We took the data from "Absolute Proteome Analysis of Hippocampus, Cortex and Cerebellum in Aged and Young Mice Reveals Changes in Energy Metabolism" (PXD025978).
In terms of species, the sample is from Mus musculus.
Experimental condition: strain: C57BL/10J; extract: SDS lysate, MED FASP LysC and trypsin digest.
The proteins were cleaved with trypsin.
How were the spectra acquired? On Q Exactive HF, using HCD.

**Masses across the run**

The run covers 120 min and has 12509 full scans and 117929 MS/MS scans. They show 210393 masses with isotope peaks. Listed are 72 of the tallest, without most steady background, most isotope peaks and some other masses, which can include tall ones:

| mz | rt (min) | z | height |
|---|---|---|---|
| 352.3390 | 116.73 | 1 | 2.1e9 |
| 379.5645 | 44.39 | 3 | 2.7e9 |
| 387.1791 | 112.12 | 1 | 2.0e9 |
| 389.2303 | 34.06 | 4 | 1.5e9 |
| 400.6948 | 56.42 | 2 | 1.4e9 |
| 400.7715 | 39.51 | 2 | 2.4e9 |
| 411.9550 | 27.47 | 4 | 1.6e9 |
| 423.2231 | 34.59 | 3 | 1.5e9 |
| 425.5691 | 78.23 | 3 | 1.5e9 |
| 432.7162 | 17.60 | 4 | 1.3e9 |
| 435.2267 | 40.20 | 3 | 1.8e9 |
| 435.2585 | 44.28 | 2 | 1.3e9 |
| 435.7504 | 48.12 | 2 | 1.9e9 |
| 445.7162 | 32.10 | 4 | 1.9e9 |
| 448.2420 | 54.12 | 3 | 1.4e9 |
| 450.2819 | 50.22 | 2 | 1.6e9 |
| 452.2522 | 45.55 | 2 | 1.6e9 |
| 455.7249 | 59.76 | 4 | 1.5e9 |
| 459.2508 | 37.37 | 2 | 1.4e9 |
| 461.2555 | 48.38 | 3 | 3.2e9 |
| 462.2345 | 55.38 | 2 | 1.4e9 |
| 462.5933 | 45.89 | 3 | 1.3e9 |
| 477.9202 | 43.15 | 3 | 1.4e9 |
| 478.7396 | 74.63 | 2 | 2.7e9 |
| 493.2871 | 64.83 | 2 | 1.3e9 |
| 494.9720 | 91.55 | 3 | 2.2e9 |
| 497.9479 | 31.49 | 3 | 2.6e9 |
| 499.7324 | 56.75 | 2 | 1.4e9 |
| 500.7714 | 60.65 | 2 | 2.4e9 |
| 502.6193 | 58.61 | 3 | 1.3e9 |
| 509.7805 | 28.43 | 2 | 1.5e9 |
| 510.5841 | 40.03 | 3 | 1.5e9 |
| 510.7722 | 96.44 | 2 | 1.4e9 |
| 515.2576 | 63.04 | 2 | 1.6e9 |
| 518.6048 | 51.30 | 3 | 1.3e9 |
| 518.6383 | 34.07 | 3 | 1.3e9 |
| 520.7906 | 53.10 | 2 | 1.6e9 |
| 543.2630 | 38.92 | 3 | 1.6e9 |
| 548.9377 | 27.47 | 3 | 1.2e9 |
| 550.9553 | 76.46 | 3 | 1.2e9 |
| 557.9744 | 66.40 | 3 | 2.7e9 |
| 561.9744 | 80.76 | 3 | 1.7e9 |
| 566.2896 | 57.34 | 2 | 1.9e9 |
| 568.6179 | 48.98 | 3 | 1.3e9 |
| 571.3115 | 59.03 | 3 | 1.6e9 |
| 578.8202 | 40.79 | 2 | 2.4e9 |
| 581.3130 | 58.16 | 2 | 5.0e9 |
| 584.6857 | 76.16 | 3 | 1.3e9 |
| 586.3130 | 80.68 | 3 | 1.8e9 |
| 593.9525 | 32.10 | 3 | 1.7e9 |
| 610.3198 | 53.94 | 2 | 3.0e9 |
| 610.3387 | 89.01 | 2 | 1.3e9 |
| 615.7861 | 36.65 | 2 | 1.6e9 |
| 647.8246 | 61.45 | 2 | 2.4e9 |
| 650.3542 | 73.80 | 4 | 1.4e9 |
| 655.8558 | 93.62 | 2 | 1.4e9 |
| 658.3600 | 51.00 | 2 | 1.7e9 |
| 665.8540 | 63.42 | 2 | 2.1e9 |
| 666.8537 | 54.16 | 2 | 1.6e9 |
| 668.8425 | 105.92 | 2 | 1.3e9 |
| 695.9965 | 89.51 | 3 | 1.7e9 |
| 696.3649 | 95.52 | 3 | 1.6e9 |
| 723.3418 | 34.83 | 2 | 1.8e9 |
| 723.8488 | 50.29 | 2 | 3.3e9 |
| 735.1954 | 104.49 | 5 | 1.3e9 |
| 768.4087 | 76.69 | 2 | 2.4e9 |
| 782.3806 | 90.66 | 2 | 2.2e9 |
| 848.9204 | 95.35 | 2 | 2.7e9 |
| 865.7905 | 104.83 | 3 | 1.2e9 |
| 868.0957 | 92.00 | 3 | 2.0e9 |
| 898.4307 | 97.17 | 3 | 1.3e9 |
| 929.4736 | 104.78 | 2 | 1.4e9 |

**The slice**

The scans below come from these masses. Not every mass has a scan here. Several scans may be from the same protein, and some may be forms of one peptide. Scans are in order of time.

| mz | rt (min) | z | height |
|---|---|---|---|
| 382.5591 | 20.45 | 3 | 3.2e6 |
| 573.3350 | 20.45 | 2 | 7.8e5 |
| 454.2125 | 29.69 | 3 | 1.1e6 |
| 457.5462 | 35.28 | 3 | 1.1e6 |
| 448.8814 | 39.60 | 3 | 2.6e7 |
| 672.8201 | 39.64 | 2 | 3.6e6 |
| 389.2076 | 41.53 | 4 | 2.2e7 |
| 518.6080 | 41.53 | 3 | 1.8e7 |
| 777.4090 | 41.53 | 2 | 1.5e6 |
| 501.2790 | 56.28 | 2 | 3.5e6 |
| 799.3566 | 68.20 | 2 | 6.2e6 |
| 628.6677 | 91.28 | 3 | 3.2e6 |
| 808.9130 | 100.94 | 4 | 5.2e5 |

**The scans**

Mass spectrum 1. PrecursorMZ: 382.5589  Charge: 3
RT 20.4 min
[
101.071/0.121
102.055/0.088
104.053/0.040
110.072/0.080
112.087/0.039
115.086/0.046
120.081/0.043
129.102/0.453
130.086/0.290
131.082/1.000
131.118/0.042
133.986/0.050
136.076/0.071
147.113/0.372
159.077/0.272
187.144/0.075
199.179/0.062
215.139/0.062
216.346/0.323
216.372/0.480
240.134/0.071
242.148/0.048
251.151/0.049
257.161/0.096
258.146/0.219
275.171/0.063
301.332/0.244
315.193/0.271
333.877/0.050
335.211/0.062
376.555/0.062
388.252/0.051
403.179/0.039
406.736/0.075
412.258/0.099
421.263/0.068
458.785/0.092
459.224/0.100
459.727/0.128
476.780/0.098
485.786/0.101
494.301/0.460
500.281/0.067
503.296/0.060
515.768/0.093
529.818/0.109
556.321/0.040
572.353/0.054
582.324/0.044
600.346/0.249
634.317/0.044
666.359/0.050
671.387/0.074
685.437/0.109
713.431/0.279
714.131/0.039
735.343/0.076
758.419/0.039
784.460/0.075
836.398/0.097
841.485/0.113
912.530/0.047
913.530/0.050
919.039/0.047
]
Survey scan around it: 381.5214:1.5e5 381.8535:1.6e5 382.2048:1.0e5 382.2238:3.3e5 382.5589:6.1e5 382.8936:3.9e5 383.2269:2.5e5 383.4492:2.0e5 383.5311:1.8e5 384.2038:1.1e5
Best match: SAATRATVLQK
Est. probability: 90%
Source protein: Dolichyl-diphosphooligosaccharide--protein glycosyltransferase subunit 2 (Rpn2, Q9DBG6)
Labelled peaks:
m/z 147.11: y1 +K
m/z 275.17: y2 +Q
m/z 388.25: y3 +L
m/z 458.79: y8^2+
m/z 494.30: y9^2+ +A
m/z 529.82: y10^2+ +A
m/z 159.08: b2 +SA
m/z 758.42: b8
m/z 500.28: b10^2+ +LQ
m/z 129.10: y1-H2O
m/z 130.09: y1-NH3
m/z 257.16: y2-H2O
m/z 258.15: y2-NH3
m/z 485.79: y9-NH3^2+
m/z 131.08: a2
m/z 376.56: precursor-H2O^3+
m/z 101.07: immonium Q
m/z 112.09: immonium R-NH3

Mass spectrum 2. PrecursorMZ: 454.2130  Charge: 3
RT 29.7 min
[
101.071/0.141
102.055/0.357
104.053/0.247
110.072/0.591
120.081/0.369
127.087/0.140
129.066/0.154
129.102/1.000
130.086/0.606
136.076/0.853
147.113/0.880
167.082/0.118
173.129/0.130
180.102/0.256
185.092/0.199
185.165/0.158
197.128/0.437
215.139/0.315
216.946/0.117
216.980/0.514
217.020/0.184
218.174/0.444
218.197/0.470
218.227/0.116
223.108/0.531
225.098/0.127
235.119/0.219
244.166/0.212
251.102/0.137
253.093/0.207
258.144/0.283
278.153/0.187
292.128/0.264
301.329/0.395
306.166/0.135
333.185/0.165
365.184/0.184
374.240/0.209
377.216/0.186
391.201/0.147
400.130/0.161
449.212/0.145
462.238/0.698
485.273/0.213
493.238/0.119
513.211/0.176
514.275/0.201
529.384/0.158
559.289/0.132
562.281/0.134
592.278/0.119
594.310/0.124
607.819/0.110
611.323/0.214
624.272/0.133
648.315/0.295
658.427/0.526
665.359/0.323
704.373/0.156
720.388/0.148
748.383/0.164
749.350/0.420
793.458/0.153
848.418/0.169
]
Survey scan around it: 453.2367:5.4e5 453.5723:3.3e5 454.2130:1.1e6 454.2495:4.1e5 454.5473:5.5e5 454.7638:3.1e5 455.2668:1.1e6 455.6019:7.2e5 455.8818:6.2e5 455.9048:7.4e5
Best match: LM[+15.9949]DHVGTEPSMK
Est. probability: 99%
Source protein: Dolichyl-diphosphooligosaccharide--protein glycosyltransferase subunit 2 (Rpn2, Q9DBG6)
Labelled peaks:
m/z 147.11: y1 +K
m/z 278.15: y2 +M
m/z 365.18: y3 +S
m/z 462.24: y4 +P
m/z 749.35: y7 +GTE
m/z 848.42: y8 +V
m/z 493.24: y9^2+ +H
m/z 624.27: y11^2+ +M[+15.9949]D
m/z 513.21: b4
m/z 129.10: y1-H2O
m/z 130.09: y1-NH3
m/z 223.11: y4-NH3^2+
m/z 592.28: y11-CH4SO^2+
m/z 197.13: b2-CH4SO
m/z 449.21: b4-CH4SO
m/z 258.14: VGT internal
m/z 400.13: M[+15.9949]DH internal
m/z 102.06: immonium E
m/z 104.05: immonium M
m/z 110.07: immonium H

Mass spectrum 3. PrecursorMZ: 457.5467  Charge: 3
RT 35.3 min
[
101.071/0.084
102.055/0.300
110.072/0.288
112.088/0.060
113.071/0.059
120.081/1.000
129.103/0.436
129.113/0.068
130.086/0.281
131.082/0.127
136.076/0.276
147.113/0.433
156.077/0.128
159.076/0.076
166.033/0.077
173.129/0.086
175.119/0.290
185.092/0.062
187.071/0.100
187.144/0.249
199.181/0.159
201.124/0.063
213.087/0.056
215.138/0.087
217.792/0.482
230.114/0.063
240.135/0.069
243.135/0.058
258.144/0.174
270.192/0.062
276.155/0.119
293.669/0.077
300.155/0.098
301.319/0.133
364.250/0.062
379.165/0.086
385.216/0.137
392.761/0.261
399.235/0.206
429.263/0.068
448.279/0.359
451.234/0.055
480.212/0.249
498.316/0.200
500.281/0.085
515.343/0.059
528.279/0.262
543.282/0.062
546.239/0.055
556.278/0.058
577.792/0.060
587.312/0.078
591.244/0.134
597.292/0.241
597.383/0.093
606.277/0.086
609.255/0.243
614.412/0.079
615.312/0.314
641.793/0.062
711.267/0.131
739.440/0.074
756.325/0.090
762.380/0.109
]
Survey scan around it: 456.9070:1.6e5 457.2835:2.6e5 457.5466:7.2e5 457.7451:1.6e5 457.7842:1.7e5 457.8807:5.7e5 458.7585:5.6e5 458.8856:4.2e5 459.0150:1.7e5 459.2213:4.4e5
Best match: RIEESFETCEK
Est. probability: 99%
Source protein: Tyrosine-protein kinase Fer (Fer, P70451)
Labelled peaks:
m/z 147.11: y1 +K
m/z 276.16: y2 +E
m/z 379.17: y3 +C
m/z 480.21: y4 +T
m/z 609.26: y5 +E
m/z 756.33: y6 +F
m/z 270.19: b2 +RI
m/z 399.24: b3 +E
m/z 528.28: b4 +E
m/z 615.31: b5 +S
m/z 762.38: b6 +F
m/z 129.10: y1-H2O
m/z 130.09: y1-NH3
m/z 258.14: y2-H2O
m/z 591.24: y5-H2O
m/z 597.29: b5-H2O
m/z 129.11: a1
m/z 500.28: a4
m/z 587.31: a5
m/z 102.06: immonium E
m/z 112.09: immonium R-NH3
m/z 120.08: immonium F

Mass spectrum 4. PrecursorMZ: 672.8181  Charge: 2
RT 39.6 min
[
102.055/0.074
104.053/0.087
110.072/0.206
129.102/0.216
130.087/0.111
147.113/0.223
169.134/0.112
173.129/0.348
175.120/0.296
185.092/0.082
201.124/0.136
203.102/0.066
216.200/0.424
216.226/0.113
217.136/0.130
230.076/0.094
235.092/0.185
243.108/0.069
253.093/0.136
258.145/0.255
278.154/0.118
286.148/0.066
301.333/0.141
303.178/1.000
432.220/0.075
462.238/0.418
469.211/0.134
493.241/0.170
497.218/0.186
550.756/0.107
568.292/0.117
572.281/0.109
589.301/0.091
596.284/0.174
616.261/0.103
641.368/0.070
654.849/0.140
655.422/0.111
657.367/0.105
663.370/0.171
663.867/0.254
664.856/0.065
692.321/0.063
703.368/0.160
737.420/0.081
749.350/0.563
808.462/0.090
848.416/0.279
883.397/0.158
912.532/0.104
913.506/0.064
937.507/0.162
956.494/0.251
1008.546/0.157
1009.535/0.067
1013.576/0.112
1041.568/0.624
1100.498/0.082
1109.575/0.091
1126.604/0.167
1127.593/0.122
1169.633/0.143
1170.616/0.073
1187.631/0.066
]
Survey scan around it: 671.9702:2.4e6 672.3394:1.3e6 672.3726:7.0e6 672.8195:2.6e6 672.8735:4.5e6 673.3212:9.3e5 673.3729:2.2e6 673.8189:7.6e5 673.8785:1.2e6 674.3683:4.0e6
Compared with scan 2, the neutral mass is about 16.00 Da lighter. Shared peaks include scan 2's y1, y2, y4, y7, y8 and y9^2+. Moved by the same mass: that scan's b4 to 497.22.
Best match: LMDHVGTEPSMK
Est. probability: 99%
Source protein: Dolichyl-diphosphooligosaccharide--protein glycosyltransferase subunit 2 (Rpn2, Q9DBG6)
Labelled peaks:
m/z 147.11: y1 +K
m/z 278.15: y2 +M
m/z 462.24: y4 +PS
m/z 692.32: y6 +TE
m/z 749.35: y7 +G
m/z 848.42: y8 +V
m/z 493.24: y9^2+ +H
m/z 1100.50: y10 +D
m/z 550.76: y10^2+
m/z 497.22: b4
m/z 596.28: b5 +V
m/z 883.40: b8 +GTE
m/z 129.10: y1-H2O
m/z 130.09: y1-NH3
m/z 217.14: a2
m/z 568.29: a5
m/z 258.15: VGT internal
m/z 102.06: immonium E
m/z 104.05: immonium M
m/z 110.07: immonium H

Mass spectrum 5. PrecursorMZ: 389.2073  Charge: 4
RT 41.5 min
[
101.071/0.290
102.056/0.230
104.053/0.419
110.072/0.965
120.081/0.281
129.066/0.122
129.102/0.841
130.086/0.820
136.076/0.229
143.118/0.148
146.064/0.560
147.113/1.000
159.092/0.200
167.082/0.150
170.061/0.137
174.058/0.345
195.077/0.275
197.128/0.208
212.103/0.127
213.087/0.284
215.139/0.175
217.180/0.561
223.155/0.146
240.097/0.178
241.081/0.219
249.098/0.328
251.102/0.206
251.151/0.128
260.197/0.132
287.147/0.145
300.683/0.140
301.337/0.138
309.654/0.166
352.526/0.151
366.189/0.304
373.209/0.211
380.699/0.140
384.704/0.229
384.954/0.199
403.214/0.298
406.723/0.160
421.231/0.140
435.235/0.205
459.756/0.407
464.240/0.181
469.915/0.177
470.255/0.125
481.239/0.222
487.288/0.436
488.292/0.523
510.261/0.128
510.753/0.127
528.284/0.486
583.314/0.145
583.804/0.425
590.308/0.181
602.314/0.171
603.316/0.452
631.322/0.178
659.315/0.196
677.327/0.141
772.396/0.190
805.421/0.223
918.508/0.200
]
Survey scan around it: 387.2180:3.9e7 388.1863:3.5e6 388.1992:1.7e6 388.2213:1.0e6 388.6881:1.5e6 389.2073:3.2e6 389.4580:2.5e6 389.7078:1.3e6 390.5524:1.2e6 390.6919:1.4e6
Best match: QEIQHLFREPEK
Est. probability: 90%
Source protein: Dolichyl-diphosphooligosaccharide--protein glycosyltransferase subunit 2 (Rpn2, Q9DBG6)
Labelled peaks:
m/z 147.11: y1 +K
m/z 373.21: y3 +PE
m/z 805.42: y6 +FRE
m/z 403.21: y6^2+
m/z 918.51: y7 +L
m/z 459.76: y7^2+
m/z 528.28: y8^2+ +H
m/z 352.53: y8^3+
m/z 129.10: y1-H2O
m/z 130.09: y1-NH3
m/z 583.31: y9-H2O^2+
m/z 583.80: y9-NH3^2+
m/z 240.10: b2-H2O
m/z 241.08: b2-NH3
m/z 481.24: b4-H2O
m/z 309.65: b5-H2O^2+
m/z 631.32: b10-NH3^2+
m/z 101.07: a1
m/z 384.70: precursor-H2O^4+
m/z 384.95: precursor-NH3^4+
m/z 223.16: HL-CO internal
m/z 251.15: HL internal
m/z 102.06: immonium E
m/z 110.07: immonium H
m/z 120.08: immonium F

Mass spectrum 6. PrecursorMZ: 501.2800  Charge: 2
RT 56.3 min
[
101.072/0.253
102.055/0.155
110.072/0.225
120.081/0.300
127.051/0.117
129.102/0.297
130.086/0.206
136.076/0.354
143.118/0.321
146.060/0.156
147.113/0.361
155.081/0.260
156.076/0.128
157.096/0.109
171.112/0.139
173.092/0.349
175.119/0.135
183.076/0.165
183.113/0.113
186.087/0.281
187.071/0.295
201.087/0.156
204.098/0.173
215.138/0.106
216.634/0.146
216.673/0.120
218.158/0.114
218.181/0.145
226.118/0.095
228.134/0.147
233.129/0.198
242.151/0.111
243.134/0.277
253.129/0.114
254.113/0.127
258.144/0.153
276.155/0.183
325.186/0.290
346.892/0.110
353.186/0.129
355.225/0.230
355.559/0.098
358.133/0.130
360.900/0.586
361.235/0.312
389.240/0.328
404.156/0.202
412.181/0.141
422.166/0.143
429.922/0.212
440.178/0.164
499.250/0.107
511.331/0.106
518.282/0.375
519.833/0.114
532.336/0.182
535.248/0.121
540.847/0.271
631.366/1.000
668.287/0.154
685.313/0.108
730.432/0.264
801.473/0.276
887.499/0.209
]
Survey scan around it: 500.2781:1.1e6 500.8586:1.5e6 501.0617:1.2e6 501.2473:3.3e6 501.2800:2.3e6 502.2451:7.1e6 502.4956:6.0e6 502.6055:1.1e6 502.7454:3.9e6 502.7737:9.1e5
Best match: EAAVLELEK
Est. probability: 99%
Source protein: Tyrosine-protein kinase Fer (Fer, P70451)
Labelled peaks:
m/z 147.11: y1 +K
m/z 276.16: y2 +E
m/z 389.24: y3 +L
m/z 518.28: y4 +E
m/z 631.37: y5 +L
m/z 730.43: y6 +V
m/z 801.47: y7 +A
m/z 201.09: b2 +EA
m/z 129.10: y1-H2O
m/z 130.09: y1-NH3
m/z 258.14: y2-H2O
m/z 183.08: b2-H2O
m/z 254.11: b3-H2O
m/z 353.19: b4-H2O
m/z 102.06: a1
m/z 173.09: a2
m/z 242.15: AAV internal

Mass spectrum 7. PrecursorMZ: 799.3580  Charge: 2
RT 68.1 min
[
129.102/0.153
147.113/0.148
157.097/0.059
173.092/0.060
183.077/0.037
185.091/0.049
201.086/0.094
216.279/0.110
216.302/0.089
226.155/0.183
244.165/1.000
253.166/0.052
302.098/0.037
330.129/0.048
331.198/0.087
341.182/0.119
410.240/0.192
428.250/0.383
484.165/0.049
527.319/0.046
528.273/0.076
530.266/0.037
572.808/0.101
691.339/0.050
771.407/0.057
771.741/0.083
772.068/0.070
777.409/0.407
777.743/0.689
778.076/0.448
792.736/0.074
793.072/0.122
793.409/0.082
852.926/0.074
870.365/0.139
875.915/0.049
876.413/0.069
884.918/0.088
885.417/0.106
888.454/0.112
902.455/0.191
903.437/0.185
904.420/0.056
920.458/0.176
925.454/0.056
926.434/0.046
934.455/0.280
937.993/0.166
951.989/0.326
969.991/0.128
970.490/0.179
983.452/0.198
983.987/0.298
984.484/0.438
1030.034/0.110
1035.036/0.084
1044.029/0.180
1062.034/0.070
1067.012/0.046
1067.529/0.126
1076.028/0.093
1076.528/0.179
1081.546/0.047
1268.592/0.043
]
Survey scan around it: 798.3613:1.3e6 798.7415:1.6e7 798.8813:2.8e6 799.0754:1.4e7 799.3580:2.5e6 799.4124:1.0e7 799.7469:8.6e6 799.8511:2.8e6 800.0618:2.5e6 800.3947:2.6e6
Best match: EAEDGIIAYDDCGVK
Est. probability: 90%
Source protein: Cold shock domain-containing protein E1 (Csde1, Q91W50)
Labelled peaks:
m/z 147.11: y1 +K
m/z 870.37: y8
m/z 983.45: y9 +I
m/z 1268.59: y12 +DGI
m/z 201.09: b2 +EA
m/z 330.13: b3 +E
m/z 129.10: y1-H2O
m/z 183.08: b2-H2O
m/z 484.17: b5-H2O
m/z 173.09: a2

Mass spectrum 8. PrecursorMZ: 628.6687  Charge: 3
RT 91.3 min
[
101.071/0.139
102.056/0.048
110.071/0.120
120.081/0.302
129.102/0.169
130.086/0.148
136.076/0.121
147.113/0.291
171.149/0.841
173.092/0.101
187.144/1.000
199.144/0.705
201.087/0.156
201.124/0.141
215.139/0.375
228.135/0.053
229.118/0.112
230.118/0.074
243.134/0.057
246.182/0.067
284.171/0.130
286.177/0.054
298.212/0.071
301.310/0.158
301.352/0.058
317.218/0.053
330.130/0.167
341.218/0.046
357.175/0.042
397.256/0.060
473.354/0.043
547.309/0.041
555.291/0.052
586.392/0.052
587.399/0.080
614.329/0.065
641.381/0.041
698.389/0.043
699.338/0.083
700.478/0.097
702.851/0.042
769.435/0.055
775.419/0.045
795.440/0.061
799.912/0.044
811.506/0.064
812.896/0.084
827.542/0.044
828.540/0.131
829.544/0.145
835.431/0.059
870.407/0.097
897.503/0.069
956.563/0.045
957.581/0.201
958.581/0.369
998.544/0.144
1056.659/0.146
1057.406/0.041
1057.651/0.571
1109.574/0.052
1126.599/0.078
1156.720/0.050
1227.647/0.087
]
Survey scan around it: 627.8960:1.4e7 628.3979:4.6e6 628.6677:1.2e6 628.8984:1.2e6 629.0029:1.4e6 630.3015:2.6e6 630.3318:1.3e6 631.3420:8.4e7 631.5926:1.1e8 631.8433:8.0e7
Best match: TLAEELTQTQQMLLHK
Est. probability: 99%
Source protein: Tyrosine-protein kinase Fer (Fer, P70451)
Labelled peaks:
m/z 147.11: y1 +K
m/z 284.17: y2 +H
m/z 397.26: y3 +L
m/z 641.38: y5 +ML
m/z 769.44: y6 +Q
m/z 897.50: y7 +Q
m/z 998.54: y8 +T
m/z 1126.60: y9 +Q
m/z 1227.65: y10 +T
m/z 614.33: y10^2+
m/z 799.91: y13^2+ +EEL
m/z 835.43: y14^2+ +A
m/z 215.14: b2 +TL
m/z 286.18: b3 +A
m/z 129.10: y1-H2O
m/z 130.09: y1-NH3
m/z 1109.57: y9-NH3
m/z 555.29: y9-NH3^2+
m/z 187.14: a2
m/z 330.13: AEE internal
m/z 101.07: immonium Q
m/z 102.06: immonium E
m/z 110.07: immonium H

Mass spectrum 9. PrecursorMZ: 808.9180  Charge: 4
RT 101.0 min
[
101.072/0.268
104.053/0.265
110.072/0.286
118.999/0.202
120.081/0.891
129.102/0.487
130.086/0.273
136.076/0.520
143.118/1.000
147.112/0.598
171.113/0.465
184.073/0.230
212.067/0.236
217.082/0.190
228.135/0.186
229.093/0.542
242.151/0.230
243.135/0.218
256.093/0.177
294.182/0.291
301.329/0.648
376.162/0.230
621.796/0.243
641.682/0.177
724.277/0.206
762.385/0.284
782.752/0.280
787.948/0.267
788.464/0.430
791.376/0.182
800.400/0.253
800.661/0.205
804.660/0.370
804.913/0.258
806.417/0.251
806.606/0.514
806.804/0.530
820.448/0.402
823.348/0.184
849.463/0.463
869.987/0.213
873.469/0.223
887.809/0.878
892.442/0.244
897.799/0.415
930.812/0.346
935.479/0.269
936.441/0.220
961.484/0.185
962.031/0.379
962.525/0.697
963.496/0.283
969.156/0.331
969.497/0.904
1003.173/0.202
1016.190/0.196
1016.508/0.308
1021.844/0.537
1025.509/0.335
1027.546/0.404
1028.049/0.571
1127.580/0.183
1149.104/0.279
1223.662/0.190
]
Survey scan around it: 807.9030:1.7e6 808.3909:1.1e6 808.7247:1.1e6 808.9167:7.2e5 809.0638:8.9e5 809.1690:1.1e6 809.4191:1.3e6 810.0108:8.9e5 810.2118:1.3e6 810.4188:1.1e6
Best match: VIRPLRGVDPTQIEYQGMIEIVEEGDM[+15.9949]K as its M+1 isotope
Est. probability: 90%
Source protein: Cold shock domain-containing protein E1 (Csde1, Q91W50)
Labelled peaks:
m/z 147.11: y1 +K
m/z 724.28: y6
m/z 823.35: y7 +V
m/z 936.44: y8 +I
m/z 787.95: b14^2+
m/z 962.03: b17^2+ +YQG
m/z 641.68: b17^3+
m/z 1027.55: b18^2+ +M
m/z 129.10: y1-H2O
m/z 130.09: y1-NH3
m/z 101.07: immonium Q
m/z 104.05: immonium M
m/z 136.08: immonium Y
m/z 962.53: b17^2+ 13C
m/z 1028.05: b18^2+ 13C

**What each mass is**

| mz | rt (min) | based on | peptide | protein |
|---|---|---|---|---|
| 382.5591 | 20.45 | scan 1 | SAATRATVLQK | Rpn2 |
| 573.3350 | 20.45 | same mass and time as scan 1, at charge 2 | SAATRATVLQK | Rpn2 |
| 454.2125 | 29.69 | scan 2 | LM[+15.9949]DHVGTEPSMK | Rpn2 |
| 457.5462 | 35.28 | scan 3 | RIEESFETCEK | Fer |
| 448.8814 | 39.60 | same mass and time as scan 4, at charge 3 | LMDHVGTEPSMK | Rpn2 |
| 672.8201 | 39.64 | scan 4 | LMDHVGTEPSMK | Rpn2 |
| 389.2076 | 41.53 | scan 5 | QEIQHLFREPEK | Rpn2 |
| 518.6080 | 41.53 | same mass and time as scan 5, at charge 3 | QEIQHLFREPEK | Rpn2 |
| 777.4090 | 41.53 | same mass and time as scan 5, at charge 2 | QEIQHLFREPEK | Rpn2 |
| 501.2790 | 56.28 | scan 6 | EAAVLELEK | Fer |
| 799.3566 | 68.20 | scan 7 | EAEDGIIAYDDCGVK | Csde1 |
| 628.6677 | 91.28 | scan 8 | TLAEELTQTQQMLLHK | Fer |
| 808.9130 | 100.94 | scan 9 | VIRPLRGVDPTQIEYQGMIEIVEEGDM[+15.9949]K as its M+1 isotope | Csde1 |

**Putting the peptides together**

- Scans 1, 2, 4 and 5: 3 peptides of Dolichyl-diphosphooligosaccharide--protein glycosyltransferase subunit 2 (Rpn2, Q9DBG6). These scans cover residues 218-229, 312-322 and 524-535 of its 631 residues.
- Scans 3, 6 and 8: 3 peptides of Tyrosine-protein kinase Fer (Fer, P70451). These scans cover residues 311-346 of its 823 residues.
- Scans 7 and 9: 2 peptides of Cold shock domain-containing protein E1 (Csde1, Q91W50). These scans cover residues 453-467 and 601-628 of its 798 residues.